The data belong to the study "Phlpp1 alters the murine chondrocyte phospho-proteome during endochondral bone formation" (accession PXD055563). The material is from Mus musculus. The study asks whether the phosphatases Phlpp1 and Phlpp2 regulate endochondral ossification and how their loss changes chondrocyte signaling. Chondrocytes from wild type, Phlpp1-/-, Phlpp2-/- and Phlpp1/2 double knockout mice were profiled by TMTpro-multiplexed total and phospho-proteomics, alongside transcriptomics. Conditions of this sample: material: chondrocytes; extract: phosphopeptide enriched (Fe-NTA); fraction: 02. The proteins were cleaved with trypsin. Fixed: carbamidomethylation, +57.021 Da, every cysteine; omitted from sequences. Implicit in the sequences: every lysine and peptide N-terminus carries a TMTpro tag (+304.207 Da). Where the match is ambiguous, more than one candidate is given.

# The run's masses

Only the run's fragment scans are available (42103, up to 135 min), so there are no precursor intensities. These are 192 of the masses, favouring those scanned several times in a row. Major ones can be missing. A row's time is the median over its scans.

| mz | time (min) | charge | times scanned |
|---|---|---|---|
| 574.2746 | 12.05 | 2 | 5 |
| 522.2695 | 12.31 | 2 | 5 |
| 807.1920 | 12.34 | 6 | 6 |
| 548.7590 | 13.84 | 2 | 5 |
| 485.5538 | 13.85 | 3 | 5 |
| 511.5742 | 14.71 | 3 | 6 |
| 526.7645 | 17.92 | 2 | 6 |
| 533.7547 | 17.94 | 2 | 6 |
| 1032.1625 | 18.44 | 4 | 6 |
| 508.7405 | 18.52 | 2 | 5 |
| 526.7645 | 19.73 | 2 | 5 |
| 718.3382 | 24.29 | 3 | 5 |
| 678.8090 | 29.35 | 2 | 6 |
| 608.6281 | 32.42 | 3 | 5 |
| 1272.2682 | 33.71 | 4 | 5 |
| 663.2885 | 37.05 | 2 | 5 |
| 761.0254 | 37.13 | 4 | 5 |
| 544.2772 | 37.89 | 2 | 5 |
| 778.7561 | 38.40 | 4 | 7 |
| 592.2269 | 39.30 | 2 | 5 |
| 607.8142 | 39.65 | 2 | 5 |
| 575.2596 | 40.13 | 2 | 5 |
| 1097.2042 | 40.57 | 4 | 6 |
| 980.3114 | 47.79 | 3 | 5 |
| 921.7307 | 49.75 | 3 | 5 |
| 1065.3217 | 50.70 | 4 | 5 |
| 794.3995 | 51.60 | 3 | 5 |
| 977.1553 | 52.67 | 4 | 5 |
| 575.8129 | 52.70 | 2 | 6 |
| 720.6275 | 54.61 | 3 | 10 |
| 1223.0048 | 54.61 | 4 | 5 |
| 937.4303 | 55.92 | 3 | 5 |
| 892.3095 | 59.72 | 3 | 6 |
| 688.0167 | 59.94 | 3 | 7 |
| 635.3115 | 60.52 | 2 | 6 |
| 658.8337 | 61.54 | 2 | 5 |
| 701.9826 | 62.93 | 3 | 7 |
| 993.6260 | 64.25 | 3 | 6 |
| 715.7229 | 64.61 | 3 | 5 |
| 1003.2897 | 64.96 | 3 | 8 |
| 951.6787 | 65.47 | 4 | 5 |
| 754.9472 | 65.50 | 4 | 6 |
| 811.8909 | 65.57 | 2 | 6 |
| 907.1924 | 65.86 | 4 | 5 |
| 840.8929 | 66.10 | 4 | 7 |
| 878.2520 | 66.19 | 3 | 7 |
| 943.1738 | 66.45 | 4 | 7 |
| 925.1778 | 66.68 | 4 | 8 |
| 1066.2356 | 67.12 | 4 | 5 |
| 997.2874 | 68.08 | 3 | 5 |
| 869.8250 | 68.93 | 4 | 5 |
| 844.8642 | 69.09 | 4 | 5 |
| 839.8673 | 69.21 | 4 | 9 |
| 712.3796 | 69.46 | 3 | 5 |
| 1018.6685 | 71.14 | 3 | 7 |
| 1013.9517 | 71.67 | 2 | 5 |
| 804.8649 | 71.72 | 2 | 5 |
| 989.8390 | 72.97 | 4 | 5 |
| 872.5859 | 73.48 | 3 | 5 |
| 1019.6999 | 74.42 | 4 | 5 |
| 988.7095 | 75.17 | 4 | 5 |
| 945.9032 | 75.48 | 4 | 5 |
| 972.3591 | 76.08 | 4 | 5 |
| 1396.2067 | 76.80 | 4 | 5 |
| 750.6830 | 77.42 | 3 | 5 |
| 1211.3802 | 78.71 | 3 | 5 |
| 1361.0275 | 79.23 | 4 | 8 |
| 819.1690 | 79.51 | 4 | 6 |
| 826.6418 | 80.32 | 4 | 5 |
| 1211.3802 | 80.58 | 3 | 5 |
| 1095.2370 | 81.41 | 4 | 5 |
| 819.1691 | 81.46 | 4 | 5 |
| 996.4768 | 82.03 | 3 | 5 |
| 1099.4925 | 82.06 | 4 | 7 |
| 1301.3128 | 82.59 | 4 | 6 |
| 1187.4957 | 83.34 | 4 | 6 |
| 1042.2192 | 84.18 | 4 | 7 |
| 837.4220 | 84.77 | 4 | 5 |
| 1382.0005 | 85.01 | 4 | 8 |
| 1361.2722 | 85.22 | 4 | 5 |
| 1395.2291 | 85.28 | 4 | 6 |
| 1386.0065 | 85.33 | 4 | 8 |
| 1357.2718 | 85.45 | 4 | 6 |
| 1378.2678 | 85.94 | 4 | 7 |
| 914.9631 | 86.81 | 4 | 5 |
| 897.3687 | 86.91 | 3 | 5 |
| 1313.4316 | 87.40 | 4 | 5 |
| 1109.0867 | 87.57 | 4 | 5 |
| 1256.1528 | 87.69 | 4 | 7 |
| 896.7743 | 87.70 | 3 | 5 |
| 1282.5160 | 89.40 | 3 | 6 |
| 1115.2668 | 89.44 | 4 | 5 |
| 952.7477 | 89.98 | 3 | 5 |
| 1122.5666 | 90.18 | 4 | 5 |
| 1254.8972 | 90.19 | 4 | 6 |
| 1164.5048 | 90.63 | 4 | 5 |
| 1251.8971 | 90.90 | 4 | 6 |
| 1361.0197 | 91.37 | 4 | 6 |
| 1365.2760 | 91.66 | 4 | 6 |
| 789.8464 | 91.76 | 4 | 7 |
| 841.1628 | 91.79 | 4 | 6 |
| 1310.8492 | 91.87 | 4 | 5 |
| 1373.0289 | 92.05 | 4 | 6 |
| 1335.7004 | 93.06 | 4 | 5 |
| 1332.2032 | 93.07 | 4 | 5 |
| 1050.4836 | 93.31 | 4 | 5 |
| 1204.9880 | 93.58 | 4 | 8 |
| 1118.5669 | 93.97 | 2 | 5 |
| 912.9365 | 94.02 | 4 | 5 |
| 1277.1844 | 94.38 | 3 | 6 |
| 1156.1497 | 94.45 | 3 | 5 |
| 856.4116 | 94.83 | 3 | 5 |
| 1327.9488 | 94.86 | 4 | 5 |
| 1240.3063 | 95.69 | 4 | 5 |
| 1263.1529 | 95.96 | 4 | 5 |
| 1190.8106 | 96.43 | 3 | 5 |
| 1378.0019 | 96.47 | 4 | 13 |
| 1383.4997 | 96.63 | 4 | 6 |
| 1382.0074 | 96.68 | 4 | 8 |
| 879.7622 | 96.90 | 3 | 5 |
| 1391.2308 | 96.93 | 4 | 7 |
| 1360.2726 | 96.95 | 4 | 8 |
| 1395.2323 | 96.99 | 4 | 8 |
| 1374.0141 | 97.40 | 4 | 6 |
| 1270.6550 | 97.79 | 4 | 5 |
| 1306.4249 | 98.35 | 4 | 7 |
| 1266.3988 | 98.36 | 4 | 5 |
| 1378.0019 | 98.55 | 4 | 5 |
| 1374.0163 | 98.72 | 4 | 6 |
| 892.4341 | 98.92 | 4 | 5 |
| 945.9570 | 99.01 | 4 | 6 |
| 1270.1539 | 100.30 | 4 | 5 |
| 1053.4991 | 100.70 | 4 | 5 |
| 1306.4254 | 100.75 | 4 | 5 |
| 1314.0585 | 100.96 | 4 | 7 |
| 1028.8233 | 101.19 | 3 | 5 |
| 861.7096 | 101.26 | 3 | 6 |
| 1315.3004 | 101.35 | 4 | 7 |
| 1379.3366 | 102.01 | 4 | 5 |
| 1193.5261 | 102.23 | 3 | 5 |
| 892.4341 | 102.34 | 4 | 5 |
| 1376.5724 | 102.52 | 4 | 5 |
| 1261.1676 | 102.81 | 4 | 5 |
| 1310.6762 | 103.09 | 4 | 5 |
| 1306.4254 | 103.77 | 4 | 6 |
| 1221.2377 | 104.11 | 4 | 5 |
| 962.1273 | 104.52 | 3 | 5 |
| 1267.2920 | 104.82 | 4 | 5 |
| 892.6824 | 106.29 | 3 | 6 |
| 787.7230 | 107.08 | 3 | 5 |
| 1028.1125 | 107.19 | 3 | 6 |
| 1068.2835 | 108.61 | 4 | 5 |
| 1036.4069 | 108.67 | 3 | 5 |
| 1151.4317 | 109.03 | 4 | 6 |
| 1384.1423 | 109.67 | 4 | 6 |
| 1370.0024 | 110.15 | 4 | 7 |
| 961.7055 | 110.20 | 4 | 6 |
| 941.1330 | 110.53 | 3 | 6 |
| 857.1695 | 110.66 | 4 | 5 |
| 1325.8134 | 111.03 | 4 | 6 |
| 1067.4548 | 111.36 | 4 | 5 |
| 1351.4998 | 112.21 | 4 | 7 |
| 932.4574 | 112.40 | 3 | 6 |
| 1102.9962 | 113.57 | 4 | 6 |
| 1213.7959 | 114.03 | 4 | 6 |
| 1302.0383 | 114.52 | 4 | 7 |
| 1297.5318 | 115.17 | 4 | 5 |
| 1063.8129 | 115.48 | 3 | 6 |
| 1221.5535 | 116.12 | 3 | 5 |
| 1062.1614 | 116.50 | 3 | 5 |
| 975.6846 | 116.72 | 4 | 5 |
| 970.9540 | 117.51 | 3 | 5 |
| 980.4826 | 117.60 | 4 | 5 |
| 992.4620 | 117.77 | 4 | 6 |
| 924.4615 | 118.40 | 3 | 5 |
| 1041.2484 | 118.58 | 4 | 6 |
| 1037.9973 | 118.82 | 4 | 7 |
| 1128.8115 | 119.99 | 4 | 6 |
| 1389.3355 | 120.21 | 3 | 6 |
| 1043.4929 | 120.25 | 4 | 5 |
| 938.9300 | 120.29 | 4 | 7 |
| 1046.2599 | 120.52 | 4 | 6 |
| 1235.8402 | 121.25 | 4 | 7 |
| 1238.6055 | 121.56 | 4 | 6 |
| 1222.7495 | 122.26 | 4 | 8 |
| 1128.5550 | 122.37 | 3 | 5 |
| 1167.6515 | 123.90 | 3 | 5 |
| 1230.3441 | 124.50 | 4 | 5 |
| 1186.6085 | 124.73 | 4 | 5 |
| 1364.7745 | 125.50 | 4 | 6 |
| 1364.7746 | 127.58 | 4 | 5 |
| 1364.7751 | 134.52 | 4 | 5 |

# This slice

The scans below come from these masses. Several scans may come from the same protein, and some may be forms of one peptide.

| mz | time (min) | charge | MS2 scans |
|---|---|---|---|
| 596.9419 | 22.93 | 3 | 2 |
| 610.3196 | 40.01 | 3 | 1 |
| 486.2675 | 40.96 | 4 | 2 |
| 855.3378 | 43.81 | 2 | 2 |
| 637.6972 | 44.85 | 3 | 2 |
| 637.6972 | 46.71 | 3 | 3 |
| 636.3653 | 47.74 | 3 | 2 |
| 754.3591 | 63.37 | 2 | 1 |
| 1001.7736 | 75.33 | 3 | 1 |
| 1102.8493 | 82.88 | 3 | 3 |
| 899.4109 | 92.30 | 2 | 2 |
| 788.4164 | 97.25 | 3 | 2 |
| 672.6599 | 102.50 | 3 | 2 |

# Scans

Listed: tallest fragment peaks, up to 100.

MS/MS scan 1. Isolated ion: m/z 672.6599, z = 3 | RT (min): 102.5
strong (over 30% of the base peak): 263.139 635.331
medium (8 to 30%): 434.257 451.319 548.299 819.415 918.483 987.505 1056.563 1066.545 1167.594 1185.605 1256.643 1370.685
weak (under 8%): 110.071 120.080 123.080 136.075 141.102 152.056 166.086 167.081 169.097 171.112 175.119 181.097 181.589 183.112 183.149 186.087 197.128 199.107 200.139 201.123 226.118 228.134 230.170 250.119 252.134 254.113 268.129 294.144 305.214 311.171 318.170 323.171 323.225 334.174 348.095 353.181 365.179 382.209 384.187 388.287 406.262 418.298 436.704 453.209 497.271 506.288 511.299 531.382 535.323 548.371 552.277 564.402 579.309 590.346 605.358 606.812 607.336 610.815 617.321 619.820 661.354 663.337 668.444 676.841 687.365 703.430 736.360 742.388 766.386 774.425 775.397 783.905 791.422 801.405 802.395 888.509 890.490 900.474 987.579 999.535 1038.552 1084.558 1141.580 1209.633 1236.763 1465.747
Call: ENSPSVS(+79.97)PTANITAPF
Assignment confidence: 85%
Not ruled out: ENSPSVSPTANIT(+79.97)APF, 5%
Localization is not certain.
Source protein: Leucine-rich repeat and calponin homology domain-containing protein 1 (Lrch1, P62046)
Peak labels, assuming the first:
| m/z | ion |
|---|---|
| 120.080 | imm F |
| 141.102 | int(AP-CO) |
| 166.086 | y1 |
| 169.097 | int(AP) |
| 171.112 | int(PT-CO) |
| 181.097 | int(PT-H2O) |
| 186.087 | int(AN) |
| 199.107 | int(PT) |
| 200.139 | int(NI-CO) |
| 228.134 | int(NI) |
| 263.139 | y2 |
| 305.214 | whole tag |
| 334.174 | y3 |
| 384.187 | int(PTAN) |
| 406.262 | a1 |
| 434.257 | b1 |
| 497.271 | int(PTANI) |
| 548.299 | b2 |
| 607.336 | a3 |
| 617.321 | b3-H2O |
| 635.331 | b3 |
| 791.422 | a5 |
| 801.405 | b5-H2O |
| 802.395 | b5-NH3 |
| 819.415 | b5 |
| 890.490 | a6 |
| 900.474 | b6-H2O |
| 918.483 | b6 |
| 987.505 | b7-H3PO4 |
| 1084.558 | b8-H3PO4 |
| 1185.605 | b9-H3PO4 |
| 1256.643 | b10-H3PO4 |
| 1370.685 | b11-H3PO4 |

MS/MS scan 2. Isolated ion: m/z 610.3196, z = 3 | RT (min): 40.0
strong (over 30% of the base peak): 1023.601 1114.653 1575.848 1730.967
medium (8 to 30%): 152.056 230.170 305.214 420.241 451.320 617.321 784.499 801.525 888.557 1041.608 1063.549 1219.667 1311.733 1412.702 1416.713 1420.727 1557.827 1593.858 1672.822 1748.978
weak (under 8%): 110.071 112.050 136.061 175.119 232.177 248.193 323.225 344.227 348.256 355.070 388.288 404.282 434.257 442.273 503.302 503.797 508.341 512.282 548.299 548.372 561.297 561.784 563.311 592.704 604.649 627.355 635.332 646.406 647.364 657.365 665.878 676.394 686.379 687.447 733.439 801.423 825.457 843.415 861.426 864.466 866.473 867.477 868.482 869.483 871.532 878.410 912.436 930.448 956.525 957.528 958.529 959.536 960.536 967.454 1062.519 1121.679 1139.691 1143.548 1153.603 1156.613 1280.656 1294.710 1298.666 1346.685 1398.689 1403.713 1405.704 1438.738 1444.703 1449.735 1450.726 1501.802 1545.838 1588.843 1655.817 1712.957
Call: DQS(+79.97)PESPPRK
Assignment confidence: 99%
Not ruled out: n/a
Source protein: Neuroendocrine secretory protein 55 (Gnas, Q9Z0F1)
Peak labels:
| m/z | ion |
|---|---|
| 305.214 | whole tag |
| 344.227 | y3-NH3 2+ |
| 420.241 | b1 |
| 451.320 | y1 |
| 548.299 | b2 |
| 604.649 | precursor-NH3 3+ |
| 617.321 | b3-H3PO4 |
| 687.447 | y3-NH3 |
| 784.499 | y4-NH3 |
| 801.525 | y4 |
| 843.415 | b5-H3PO4 |
| 871.532 | y5-NH3 |
| 888.557 | y5 |
| 930.448 | b6-H3PO4 |
| 1114.653 | y7 |
| 1280.656 | b9-H3PO4 |
| 1311.733 | y9-H3PO4 |

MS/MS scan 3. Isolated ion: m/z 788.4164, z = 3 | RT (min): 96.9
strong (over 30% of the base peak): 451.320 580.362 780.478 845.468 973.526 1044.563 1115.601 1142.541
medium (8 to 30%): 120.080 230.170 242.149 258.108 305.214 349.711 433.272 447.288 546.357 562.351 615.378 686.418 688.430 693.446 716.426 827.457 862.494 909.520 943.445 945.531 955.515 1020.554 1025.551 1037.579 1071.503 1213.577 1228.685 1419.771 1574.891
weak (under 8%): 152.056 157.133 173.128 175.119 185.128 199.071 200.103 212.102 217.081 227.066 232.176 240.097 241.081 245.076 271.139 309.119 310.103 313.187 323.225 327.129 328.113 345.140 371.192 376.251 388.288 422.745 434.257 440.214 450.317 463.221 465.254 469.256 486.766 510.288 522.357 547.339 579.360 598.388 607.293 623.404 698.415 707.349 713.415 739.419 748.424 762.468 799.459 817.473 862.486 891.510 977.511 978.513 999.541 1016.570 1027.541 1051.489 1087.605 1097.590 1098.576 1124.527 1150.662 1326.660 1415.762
Call: QLS(+79.97)TEQAALQESLEK
Assignment confidence: 90%
Not ruled out: QLST(+79.97)EQAALQESLEK, 5%
Localization is not certain.
Source protein: Microtubule-associated tumor suppressor 1 homolog (Mtus1, Q5HZI1)
Peak labels, assuming the first:
| m/z | ion |
|---|---|
| 157.133 | int(AL-CO) |
| 185.128 | int(AL) |
| 199.071 | int(ES-H2O) |
| 200.103 | int(QA) |
| 217.081 | int(ES) |
| 240.097 | int(EQ-H2O) |
| 242.149 | int(LQ) |
| 258.108 | int(EQ) |
| 271.139 | int(QAA) |
| 305.214 | whole tag |
| 313.187 | int(ALQ) |
| 327.129 | int(QES-H2O) |
| 345.140 | int(QES) |
| 371.192 | int(LQE) |
| 433.272 | b1 |
| 451.320 | y1 |
| 510.288 | y6-H2O 2+ |
| 546.357 | b2 |
| 562.351 | y2-H2O |
| 580.362 | y2 |
| 615.378 | b3-H3PO4 |
| 693.446 | y3 |
| 716.426 | b4-H3PO4 |
| 762.468 | y4-H2O |
| 780.478 | y4 |
| 845.468 | b5-H3PO4 |
| 891.510 | y5-H2O |
| 909.520 | y5 |
| 943.445 | b5 |
| 973.526 | b6-H3PO4 |
| 1020.554 | y6-NH3 |
| 1037.579 | y6 |
| 1044.563 | b7-H3PO4 |
| 1071.503 | b6 |
| 1115.601 | b8-H3PO4 |
| 1124.527 | b7-H2O |
| 1142.541 | b7 |
| 1150.662 | y7 |
| 1213.577 | b8 |
| 1228.685 | b9-H3PO4 |
| 1326.660 | b9 |

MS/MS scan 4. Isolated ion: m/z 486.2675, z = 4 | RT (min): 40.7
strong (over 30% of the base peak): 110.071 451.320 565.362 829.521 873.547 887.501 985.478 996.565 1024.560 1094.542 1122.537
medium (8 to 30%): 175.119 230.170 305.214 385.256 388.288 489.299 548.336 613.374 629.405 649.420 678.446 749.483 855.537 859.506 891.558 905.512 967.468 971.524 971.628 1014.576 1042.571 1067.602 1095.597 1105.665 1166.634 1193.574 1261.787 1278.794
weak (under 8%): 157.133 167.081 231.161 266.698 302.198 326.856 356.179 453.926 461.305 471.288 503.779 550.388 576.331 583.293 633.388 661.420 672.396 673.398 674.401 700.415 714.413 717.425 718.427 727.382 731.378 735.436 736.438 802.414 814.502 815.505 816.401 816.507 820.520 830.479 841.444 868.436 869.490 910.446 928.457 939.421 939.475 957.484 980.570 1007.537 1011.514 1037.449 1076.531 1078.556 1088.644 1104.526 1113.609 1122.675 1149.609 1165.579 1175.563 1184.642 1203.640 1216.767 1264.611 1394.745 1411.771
Call: RVS(+79.97)GSGGHAAINK
Assignment confidence: 90%
Not ruled out: RVSGS(+79.97)GGHAAINK, 5%
Localization is not certain.
Source protein: Microtubule-associated tumor suppressor 1 homolog (Mtus1, Q5HZI1)
Peak labels, assuming the first:
| m/z | ion |
|---|---|
| 110.071 | imm H |
| 231.161 | b1 2+ |
| 305.214 | whole tag |
| 451.320 | y1 |
| 548.336 | y2-NH3 |
| 565.362 | y2 |
| 629.405 | b3-H3PO4 |
| 661.420 | y3-NH3 |
| 678.446 | y3 |
| 727.382 | b3 |
| 749.483 | y4 |
| 820.520 | y5 |
| 830.479 | b6-H3PO4 |
| 887.501 | b7-H3PO4 |
| 910.446 | b6-H2O |
| 928.457 | b6 |
| 957.484 | a7 |
| 967.468 | b7-H2O |
| 971.524 | precursor 2+ |
| 985.478 | b7 |
| 1024.560 | b8-H3PO4 |
| 1094.542 | a8 |
| 1095.597 | b9-H3PO4 |
| 1104.526 | b8-H2O |
| 1122.537 | b8 |
| 1165.579 | a9 |
| 1166.634 | b10-H3PO4 |
| 1175.563 | b9-H2O |
| 1193.574 | b9 |
| 1264.611 | b10 |

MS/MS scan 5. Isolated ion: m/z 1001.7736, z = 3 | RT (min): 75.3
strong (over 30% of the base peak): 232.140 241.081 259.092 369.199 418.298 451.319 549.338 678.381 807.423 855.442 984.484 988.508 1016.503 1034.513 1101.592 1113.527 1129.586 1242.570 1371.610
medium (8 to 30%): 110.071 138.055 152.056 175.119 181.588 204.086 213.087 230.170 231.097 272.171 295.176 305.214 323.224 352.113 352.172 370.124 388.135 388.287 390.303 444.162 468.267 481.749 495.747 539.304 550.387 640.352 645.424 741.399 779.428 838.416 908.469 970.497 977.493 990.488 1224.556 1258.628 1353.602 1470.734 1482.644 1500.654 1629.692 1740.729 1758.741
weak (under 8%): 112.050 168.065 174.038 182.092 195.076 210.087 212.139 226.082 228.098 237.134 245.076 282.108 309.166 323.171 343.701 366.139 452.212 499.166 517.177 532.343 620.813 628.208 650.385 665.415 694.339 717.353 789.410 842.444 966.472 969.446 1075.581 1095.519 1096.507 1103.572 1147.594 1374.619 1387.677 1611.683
Call: IMEETS(+79.97)GIEEEEEEENTTAVHGR
Assignment confidence: 98%
Not ruled out: n/a
Source protein: Bromodomain adjacent to zinc finger domain protein 2A (Baz2a, Q91YE5)
Peak labels:
| m/z | ion |
|---|---|
| 110.071 | imm H |
| 175.119 | y1 |
| 213.087 | int(ET-H2O) |
| 231.097 | int(ET) |
| 232.140 | y2 |
| 237.134 | int(VH) |
| 241.081 | int(EE-H2O) |
| 259.092 | int(EE) |
| 305.214 | whole tag |
| 352.172 | y3-NH3 |
| 369.199 | y3 |
| 370.124 | int(EEE-H2O) |
| 388.135 | int(EEE) |
| 390.303 | a1 |
| 418.298 | b1 |
| 468.267 | y4 |
| 517.177 | int(EEEE) |
| 539.304 | y5 |
| 549.338 | b2 |
| 640.352 | y6 |
| 650.385 | a3 |
| 678.381 | b3 |
| 741.399 | y7 |
| 779.428 | a4 |
| 789.410 | b4-H2O |
| 807.423 | b4 |
| 838.416 | y8-NH3 |
| 855.442 | y8 |
| 908.469 | b5 |
| 966.472 | y9-H2O |
| 977.493 | b6-H3PO4 |
| 984.484 | y9 |
| 1034.513 | b7-H3PO4 |
| 1095.519 | y10-H2O |
| 1096.507 | y10-NH3 |
| 1113.527 | y10 |
| 1147.594 | b8-H3PO4 |
| 1224.556 | y11-H2O |
| 1242.570 | y11 |
| 1353.602 | y12-H2O |
| 1371.610 | y12 |
| 1374.619 | b9 |
| 1482.644 | y13-H2O |
| 1500.654 | y13 |
| 1611.683 | y14-H2O |
| 1629.692 | y14 |
| 1740.729 | y15-H2O |
| 1758.741 | y15 |

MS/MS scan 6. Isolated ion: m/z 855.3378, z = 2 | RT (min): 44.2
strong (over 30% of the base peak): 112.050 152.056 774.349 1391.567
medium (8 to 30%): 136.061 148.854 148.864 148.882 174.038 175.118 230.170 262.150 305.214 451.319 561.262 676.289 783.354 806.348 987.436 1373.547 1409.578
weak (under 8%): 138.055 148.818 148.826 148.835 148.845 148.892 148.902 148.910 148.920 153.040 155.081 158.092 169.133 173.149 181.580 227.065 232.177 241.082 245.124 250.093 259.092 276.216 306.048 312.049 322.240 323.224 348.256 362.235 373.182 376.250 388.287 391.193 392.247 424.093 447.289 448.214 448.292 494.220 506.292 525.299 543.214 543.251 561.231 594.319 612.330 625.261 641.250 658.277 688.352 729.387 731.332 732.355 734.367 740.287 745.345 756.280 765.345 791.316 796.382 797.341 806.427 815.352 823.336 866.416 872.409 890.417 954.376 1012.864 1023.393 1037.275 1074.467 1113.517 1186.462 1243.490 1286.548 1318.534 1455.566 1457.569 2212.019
Call: GYS(+79.97)YDDSM(+15.99)ESR
Assignment confidence: 90%
Not ruled out: n/a
Source protein: Pre-mRNA-splicing factor CWC22 homolog (Cwc22, Q8C5N3)
Peak labels:
| m/z | ion |
|---|---|
| 158.092 | y1-NH3 |
| 175.118 | y1 |
| 245.124 | y2-NH3 |
| 262.150 | y2 |
| 305.214 | whole tag |
| 362.235 | b1 |
| 373.182 | y3-H2O |
| 391.193 | y3 |
| 525.299 | b2 |
| 561.262 | y5-CH4SO |
| 594.319 | b3-H3PO4 |
| 625.261 | y5 |
| 676.289 | y6-CH4SO |
| 740.287 | y6 |
| 791.316 | y7-CH4SO |
| 806.348 | precursor-H3PO4 2+ |
| 823.336 | precursor-CH4SO 2+ |
| 872.409 | b5-H3PO4 |
| 954.376 | y8-CH4SO |
| 987.436 | b6-H3PO4 |
| 1074.467 | b7-H3PO4 |

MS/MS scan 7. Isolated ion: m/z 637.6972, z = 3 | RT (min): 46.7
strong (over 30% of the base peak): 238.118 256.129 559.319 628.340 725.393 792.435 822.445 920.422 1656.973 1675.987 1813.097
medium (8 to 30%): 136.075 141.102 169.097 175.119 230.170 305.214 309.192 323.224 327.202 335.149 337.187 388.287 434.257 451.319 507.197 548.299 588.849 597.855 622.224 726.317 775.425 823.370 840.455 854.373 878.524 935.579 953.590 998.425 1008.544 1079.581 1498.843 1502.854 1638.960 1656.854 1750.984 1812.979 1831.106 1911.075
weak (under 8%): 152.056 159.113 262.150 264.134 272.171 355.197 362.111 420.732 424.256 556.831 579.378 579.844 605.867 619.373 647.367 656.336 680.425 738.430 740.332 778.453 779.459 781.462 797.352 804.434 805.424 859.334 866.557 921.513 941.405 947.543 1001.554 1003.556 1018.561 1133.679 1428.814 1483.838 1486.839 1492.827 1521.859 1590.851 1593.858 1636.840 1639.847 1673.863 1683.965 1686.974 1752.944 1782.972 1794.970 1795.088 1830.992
Call: EKS(+79.97)PTTQK
Assignment confidence: 85%
Not ruled out: other, 15%
Source protein: Pre-mRNA-splicing factor CWC22 homolog (Cwc22, Q8C5N3)
Peak labels:
| m/z | ion |
|---|---|
| 305.214 | whole tag |
| 434.257 | b1 |
| 451.319 | y1 |
| 579.378 | y2 |
| 680.425 | y3 |
| 866.557 | b2 |
| 878.524 | y5 |
| 935.579 | b3-H3PO4 |
| 947.543 | y6-H3PO4 |
| 1133.679 | b5-H3PO4 |
| 1911.075 | precursor |

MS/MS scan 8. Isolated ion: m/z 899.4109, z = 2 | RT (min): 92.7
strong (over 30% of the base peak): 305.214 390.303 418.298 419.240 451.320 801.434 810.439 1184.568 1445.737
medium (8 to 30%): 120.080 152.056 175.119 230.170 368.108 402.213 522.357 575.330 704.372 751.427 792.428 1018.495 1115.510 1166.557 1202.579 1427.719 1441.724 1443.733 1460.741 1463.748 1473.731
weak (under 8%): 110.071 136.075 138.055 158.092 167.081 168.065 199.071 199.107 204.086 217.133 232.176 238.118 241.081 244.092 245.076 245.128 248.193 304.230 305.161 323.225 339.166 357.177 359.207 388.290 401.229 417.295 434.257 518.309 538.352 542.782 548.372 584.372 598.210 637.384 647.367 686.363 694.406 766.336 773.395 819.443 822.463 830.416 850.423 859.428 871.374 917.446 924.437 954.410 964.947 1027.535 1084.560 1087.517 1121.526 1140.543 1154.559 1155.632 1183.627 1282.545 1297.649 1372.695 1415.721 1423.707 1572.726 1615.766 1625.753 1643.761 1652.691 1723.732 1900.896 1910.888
Call: LPS(+79.97)TSGS(+79.97)EGVPFR
Assignment confidence: 98%
Not ruled out: n/a
Source protein: Ephrin type-A receptor 2 (Epha2, Q03145)
Peak labels:
| m/z | ion |
|---|---|
| 120.080 | imm F |
| 158.092 | y1-NH3 |
| 175.119 | y1 |
| 305.161 | y2-NH3 |
| 305.214 | whole tag |
| 390.303 | a1 |
| 401.229 | y3-H2O |
| 402.213 | y3-NH3 |
| 418.298 | b1 |
| 419.240 | y3 |
| 518.309 | y4 |
| 575.330 | y5 |
| 584.372 | b3-H3PO4 |
| 686.363 | y6-H2O |
| 704.372 | y6 |
| 773.395 | y7-H3PO4 |
| 830.416 | y8-H3PO4 |
| 850.423 | precursor-H3PO4 2+ |
| 871.374 | y7 |
| 917.446 | y9-H3PO4 |
| 1018.495 | y10-H3PO4 |
| 1282.545 | y12-H3PO4 |

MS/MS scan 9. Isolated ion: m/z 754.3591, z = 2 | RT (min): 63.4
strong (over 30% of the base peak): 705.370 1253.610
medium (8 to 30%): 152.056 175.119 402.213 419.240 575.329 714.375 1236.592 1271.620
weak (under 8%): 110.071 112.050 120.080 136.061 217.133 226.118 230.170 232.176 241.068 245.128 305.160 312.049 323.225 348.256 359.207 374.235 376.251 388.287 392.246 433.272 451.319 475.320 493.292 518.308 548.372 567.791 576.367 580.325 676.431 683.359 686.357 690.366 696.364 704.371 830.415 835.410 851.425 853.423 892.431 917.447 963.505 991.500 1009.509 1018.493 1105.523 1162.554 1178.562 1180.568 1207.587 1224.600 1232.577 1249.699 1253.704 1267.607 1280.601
Against scan 8, this peptide measures about 290.10 Da lighter. The peaks in common include scan 8's y1, y3, y4, y5 and y6.
Call: STSGS(+79.97)EGVPFR
Assignment confidence: 98%
Not ruled out: n/a
Source protein: Ephrin type-A receptor 2 (Epha2, Q03145)
Peak labels:
| m/z | ion |
|---|---|
| 120.080 | imm F |
| 175.119 | y1 |
| 305.160 | y2-NH3 |
| 392.246 | b1 |
| 402.213 | y3-NH3 |
| 419.240 | y3 |
| 493.292 | b2 |
| 518.308 | y4 |
| 575.329 | y5 |
| 580.325 | b3 |
| 686.357 | y6-H2O |
| 704.371 | y6 |
| 705.370 | precursor-H3PO4 2+ |
| 830.415 | y8-H3PO4 |
| 835.410 | b6-H3PO4 |
| 892.431 | b7-H3PO4 |
| 917.447 | y9-H3PO4 |
| 991.500 | b8-H3PO4 |
| 1018.493 | y10-H3PO4 |

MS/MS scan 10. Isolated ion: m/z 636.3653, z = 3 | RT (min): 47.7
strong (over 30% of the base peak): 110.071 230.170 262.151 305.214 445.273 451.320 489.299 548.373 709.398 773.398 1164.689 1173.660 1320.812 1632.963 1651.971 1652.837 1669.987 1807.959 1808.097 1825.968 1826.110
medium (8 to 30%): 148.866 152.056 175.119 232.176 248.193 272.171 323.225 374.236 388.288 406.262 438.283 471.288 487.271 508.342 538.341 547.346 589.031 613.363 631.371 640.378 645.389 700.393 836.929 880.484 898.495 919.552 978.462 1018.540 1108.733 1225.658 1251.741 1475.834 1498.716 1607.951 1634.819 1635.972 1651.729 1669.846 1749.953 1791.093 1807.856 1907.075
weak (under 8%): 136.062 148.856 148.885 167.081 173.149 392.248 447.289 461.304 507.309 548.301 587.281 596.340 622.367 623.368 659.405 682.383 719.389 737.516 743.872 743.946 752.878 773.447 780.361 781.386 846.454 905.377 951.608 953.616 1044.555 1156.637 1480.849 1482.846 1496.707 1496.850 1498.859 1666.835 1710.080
Call: TT(+79.97)PDKQPK
Assignment confidence: 90%
Not ruled out: n/a
Source protein: E3 ubiquitin-protein ligase Jade-2 (Jade2, Q6ZQF7)
Peak labels:
| m/z | ion |
|---|---|
| 305.214 | whole tag |
| 406.262 | b1 |
| 451.320 | y1 |
| 489.299 | b2-H3PO4 |
| 548.373 | y2 |
| 587.281 | b2 |
| 631.371 | b6-H3PO4 2+ |
| 659.405 | y3-NH3 |
| 1108.733 | y4 |
| 1320.812 | y6 |
| 1907.075 | precursor |

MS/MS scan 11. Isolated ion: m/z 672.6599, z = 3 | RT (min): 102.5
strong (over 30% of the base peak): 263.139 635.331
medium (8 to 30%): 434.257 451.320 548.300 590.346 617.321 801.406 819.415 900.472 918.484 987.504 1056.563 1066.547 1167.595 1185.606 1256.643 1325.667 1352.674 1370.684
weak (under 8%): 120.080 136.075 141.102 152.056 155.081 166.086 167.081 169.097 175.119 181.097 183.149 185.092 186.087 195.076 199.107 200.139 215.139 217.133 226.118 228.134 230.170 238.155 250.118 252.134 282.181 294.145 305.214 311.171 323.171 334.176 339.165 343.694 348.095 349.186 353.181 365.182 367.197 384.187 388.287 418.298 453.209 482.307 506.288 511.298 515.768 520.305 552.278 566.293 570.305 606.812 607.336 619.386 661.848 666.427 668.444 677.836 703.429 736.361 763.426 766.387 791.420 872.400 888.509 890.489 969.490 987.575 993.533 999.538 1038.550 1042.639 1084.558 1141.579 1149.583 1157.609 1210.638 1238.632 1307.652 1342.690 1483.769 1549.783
The same precursor as scan 1 and at about the same time. Shared peaks include that scan's b1, b2, b3, b5, b6, y1, y2 and y3.
Call: ENSPSVS(+79.97)PTANITAPF
Assignment confidence: 80%
Not ruled out: ENSPSVSPTANIT(+79.97)APF, 20%
Localization is not certain.
Source protein: Leucine-rich repeat and calponin homology domain-containing protein 1 (Lrch1, P62046)
Peak labels, assuming the first:
| m/z | ion |
|---|---|
| 120.080 | imm F |
| 141.102 | int(AP-CO) |
| 166.086 | y1 |
| 167.081 | int(SP-H2O) |
| 169.097 | int(AP) |
| 181.097 | int(PT-H2O) |
| 185.092 | int(SP) |
| 186.087 | int(AN) |
| 199.107 | int(PT) |
| 200.139 | int(NI-CO) |
| 215.139 | int(IT) |
| 228.134 | int(NI) |
| 263.139 | y2 |
| 305.214 | whole tag |
| 334.176 | y3 |
| 384.187 | int(PTAN) |
| 434.257 | b1 |
| 520.305 | a2 |
| 548.300 | b2 |
| 607.336 | a3 |
| 617.321 | b3-H2O |
| 635.331 | b3 |
| 791.420 | a5 |
| 801.406 | b5-H2O |
| 819.415 | b5 |
| 890.489 | a6 |
| 900.472 | b6-H2O |
| 918.484 | b6 |
| 987.504 | b7-H3PO4 |
| 1084.558 | b8-H3PO4 |
| 1185.606 | b9-H3PO4 |
| 1256.643 | b10-H3PO4 |
| 1370.684 | b11-H3PO4 |
| 1483.769 | b12-H3PO4 |

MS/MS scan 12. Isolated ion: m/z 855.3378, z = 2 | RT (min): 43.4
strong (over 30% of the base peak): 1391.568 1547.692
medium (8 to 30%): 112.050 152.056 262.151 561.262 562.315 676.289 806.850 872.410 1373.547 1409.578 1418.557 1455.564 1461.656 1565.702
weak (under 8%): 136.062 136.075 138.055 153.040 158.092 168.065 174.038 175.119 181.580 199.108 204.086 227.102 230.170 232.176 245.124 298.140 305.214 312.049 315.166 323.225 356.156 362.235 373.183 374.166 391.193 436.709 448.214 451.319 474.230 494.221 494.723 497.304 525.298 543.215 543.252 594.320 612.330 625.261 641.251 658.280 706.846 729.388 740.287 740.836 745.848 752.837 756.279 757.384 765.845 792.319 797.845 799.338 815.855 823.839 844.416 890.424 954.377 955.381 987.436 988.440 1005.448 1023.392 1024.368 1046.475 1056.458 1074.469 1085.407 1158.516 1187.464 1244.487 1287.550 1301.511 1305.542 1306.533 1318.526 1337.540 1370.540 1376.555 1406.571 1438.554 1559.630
Same precursor as scan 6. Recurring here: scan 6's b1, b2, y1, y2, y3, y5 and y6.
Call: GYS(+79.97)YDDSM(+15.99)ESR
Assignment confidence: 99%
Not ruled out: n/a
Source protein: Pre-mRNA-splicing factor CWC22 homolog (Cwc22, Q8C5N3)
Peak labels:
| m/z | ion |
|---|---|
| 136.075 | imm Y |
| 158.092 | y1-NH3 |
| 175.119 | y1 |
| 245.124 | y2-NH3 |
| 262.151 | y2 |
| 305.214 | whole tag |
| 362.235 | b1 |
| 373.183 | y3-H2O |
| 374.166 | y3-NH3 |
| 391.193 | y3 |
| 474.230 | y4-CH4SO |
| 497.304 | a2 |
| 525.298 | b2 |
| 561.262 | y5-CH4SO |
| 594.320 | b3-H3PO4 |
| 625.261 | y5 |
| 676.289 | y6-CH4SO |
| 740.287 | y6 |
| 757.384 | b4-H3PO4 |
| 872.410 | b5-H3PO4 |
| 954.377 | y8-CH4SO |
| 987.436 | b6-H3PO4 |
| 1074.469 | b7-H3PO4 |
| 1085.407 | b6 |

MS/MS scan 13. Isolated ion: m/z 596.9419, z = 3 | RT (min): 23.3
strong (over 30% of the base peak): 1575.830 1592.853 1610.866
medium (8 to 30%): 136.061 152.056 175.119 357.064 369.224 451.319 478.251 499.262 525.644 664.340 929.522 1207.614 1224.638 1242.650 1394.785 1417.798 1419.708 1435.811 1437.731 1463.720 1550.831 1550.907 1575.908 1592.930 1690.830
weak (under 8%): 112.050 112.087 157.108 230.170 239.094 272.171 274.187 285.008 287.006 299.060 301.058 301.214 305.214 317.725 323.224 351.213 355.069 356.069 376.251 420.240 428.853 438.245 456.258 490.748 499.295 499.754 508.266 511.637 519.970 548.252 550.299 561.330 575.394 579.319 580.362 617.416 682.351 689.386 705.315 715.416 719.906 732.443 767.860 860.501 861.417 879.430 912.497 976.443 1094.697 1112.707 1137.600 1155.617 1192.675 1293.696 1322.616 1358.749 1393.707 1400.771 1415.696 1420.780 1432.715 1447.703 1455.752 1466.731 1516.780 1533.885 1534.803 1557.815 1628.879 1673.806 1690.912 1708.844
Call: RRDQS(+79.97)PES(+79.97)PPR
Assignment confidence: 90%
Not ruled out: n/a
Source protein: Neuroendocrine secretory protein 55 (Gnas, Q9Z0F1)
Peak labels:
| m/z | ion |
|---|---|
| 112.087 | imm R-NH3 |
| 157.108 | y1-H2O |
| 175.119 | y1 |
| 272.171 | y2 |
| 305.214 | whole tag |
| 351.213 | y3-H2O |
| 369.224 | y3 |
| 438.245 | y4-H3PO4 |
| 617.416 | b2 |
| 664.340 | y6-H3PO4 |
| 715.416 | b3-NH3 |
| 732.443 | b3 |
| 860.501 | b4 |
| 929.522 | b5-H3PO4 |
| 1155.617 | b7-H3PO4 |
| 1322.616 | b8-H3PO4 |

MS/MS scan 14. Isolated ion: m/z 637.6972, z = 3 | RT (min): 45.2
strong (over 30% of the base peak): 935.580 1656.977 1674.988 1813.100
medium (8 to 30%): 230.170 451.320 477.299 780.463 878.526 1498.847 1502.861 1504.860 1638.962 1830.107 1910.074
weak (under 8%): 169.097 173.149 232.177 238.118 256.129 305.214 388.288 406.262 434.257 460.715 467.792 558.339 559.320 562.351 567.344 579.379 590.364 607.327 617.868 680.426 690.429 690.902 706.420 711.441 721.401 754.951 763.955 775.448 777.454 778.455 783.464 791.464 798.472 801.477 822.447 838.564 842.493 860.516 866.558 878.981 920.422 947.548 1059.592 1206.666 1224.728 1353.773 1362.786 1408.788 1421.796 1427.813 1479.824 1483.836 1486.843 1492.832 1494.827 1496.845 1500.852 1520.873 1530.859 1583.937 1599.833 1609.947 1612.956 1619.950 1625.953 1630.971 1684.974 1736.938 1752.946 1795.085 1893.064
Same precursor as scan 7. Recurring here: that scan's b1, b2, y1, y2, y3 and y5.
Call: EKS(+79.97)PTTQK
Assignment confidence: 95%
Not ruled out: n/a
Source protein: Pre-mRNA-splicing factor CWC22 homolog (Cwc22, Q8C5N3)
Peak labels:
| m/z | ion |
|---|---|
| 305.214 | whole tag |
| 406.262 | a1 |
| 434.257 | b1 |
| 451.320 | y1 |
| 562.351 | y2-NH3 |
| 567.344 | b5-H3PO4 2+ |
| 579.379 | y2 |
| 607.327 | b5-H2O 2+ |
| 617.868 | b6-H3PO4 2+ |
| 680.426 | y3 |
| 690.429 | y7-H3PO4 2+ |
| 838.564 | a2 |
| 860.516 | y5-H2O |
| 866.558 | b2 |
| 878.526 | y5 |
| 935.580 | b3-H3PO4 |
| 947.548 | y6-H3PO4 |
| 1362.786 | b7-H3PO4 |

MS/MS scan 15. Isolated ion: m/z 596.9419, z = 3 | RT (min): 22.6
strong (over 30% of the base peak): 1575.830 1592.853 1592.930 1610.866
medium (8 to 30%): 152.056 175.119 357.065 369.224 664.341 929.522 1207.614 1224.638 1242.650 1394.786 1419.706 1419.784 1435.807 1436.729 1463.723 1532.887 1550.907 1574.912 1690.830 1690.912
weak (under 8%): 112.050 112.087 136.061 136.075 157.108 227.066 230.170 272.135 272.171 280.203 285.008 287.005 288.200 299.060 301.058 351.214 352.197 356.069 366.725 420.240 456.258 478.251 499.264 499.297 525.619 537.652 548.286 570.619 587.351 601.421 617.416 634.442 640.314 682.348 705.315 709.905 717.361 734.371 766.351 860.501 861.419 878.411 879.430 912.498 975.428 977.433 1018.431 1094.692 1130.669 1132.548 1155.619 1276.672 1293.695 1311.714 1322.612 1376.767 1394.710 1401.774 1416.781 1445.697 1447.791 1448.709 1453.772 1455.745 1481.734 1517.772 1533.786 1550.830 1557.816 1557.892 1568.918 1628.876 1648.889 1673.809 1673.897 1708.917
The same precursor as scan 13. Shared peaks include scan 13's b2, b4, y1, y2 and y3.
Call: RRDQS(+79.97)PES(+79.97)PPR
Assignment confidence: 90%
Not ruled out: n/a
Source protein: Neuroendocrine secretory protein 55 (Gnas, Q9Z0F1)
Peak labels:
| m/z | ion |
|---|---|
| 112.087 | imm R-NH3 |
| 157.108 | y1-H2O |
| 175.119 | y1 |
| 272.171 | y2 |
| 351.214 | y3-H2O |
| 352.197 | y3-NH3 |
| 366.725 | b3 2+ |
| 369.224 | y3 |
| 617.416 | b2 |
| 664.341 | y6-H3PO4 |
| 860.501 | b4 |
| 929.522 | b5-H3PO4 |
| 1155.619 | b7-H3PO4 |
| 1322.612 | b8-H3PO4 |

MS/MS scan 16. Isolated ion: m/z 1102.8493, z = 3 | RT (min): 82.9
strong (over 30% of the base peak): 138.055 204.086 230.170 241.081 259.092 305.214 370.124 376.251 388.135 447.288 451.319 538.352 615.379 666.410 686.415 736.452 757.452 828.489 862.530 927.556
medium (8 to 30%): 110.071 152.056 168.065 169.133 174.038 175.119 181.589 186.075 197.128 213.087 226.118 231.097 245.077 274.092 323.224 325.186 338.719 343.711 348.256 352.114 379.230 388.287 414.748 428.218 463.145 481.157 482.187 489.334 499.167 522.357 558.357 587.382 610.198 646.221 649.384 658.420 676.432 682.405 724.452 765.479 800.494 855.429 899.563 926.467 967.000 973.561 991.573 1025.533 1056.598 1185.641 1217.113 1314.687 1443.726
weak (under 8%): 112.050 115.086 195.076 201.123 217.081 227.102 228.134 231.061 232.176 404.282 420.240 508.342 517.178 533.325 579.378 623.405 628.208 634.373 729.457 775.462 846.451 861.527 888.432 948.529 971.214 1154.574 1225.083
Call: ALS(+79.97)QAAVEEEEEEEEEEEPVQSK
Assignment confidence: 99%
Not ruled out: n/a
Source protein: RRP12-like protein (Rrp12, Q6P5B0)
Peak labels:
| m/z | ion |
|---|---|
| 169.133 | int(PV-CO) |
| 197.128 | int(PV) |
| 227.102 | int(EP) |
| 228.134 | int(VQ) |
| 231.097 | int(EE-CO) |
| 241.081 | int(EE-H2O) |
| 259.092 | int(EE) |
| 305.214 | whole tag |
| 325.186 | int(PVQ) |
| 348.256 | a1 |
| 370.124 | int(EEE-H2O) |
| 376.251 | b1 |
| 388.135 | int(EEE) |
| 451.319 | y1 |
| 489.334 | b2 |
| 517.178 | int(EEEE) |
| 538.352 | y2 |
| 558.357 | b3-H3PO4 |
| 649.384 | y3-NH3 |
| 666.410 | y3 |
| 686.415 | b4-H3PO4 |
| 757.452 | b5-H3PO4 |
| 765.479 | y4 |
| 828.489 | b6-H3PO4 |
| 855.429 | b5 |
| 862.530 | y5 |
| 926.467 | b6 |
| 927.556 | b7-H3PO4 |
| 973.561 | y6-H2O |
| 991.573 | y6 |
| 1025.533 | b7 |
| 1056.598 | b8-H3PO4 |
| 1154.574 | b8 |
| 1185.641 | b9-H3PO4 |
| 1314.687 | b10-H3PO4 |
| 1443.726 | b11-H3PO4 |

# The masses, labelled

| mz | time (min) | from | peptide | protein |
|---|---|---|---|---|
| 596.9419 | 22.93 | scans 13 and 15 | RRDQS(+79.97)PES(+79.97)PPR | Gnas |
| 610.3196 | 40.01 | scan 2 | DQS(+79.97)PESPPRK | Gnas |
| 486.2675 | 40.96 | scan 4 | RVS(+79.97)GSGGHAAINK (site uncertain) | Mtus1 |
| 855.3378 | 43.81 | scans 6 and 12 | GYS(+79.97)YDDSM(+15.99)ESR | Cwc22 |
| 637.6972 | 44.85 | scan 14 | EKS(+79.97)PTTQK | Cwc22 |
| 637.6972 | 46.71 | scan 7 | EKS(+79.97)PTTQK | Cwc22 |
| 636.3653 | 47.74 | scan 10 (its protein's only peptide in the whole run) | TT(+79.97)PDKQPK | Jade2 (rests on one peptide) |
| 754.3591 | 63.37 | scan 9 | STSGS(+79.97)EGVPFR | Epha2 |
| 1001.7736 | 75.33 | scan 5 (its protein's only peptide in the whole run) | IMEETS(+79.97)GIEEEEEEENTTAVHGR | Baz2a (rests on one peptide) |
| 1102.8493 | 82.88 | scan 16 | ALS(+79.97)QAAVEEEEEEEEEEEPVQSK | Rrp12 |
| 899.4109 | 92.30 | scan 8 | LPS(+79.97)TSGS(+79.97)EGVPFR | Epha2 |
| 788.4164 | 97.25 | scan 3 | QLS(+79.97)TEQAALQESLEK (site uncertain) | Mtus1 |
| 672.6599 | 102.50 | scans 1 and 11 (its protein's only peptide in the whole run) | ENSPSVS(+79.97)PTANITAPF (site uncertain) | Lrch1 (rests on one peptide) |

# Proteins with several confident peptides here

- Scans 2, 13 and 15: 2 peptides of Neuroendocrine secretory protein 55 (Gnas, Q9Z0F1). These scans cover residues 238-249 of its 257 residues.
- Scans 3 and 4: 2 peptides of Microtubule-associated tumor suppressor 1 homolog (Mtus1, Q5HZI1). These scans cover residues 749-761 and 1141-1155 of its 1210 residues.
- Scans 6, 7, 12 and 14: 2 peptides of Pre-mRNA-splicing factor CWC22 homolog (Cwc22, Q8C5N3). These scans cover residues 58-68 and 901-908 of its 908 residues.
- Scans 8 and 9: 2 peptides of Ephrin type-A receptor 2 (Epha2, Q03145). These scans cover residues 896-908 of its 977 residues.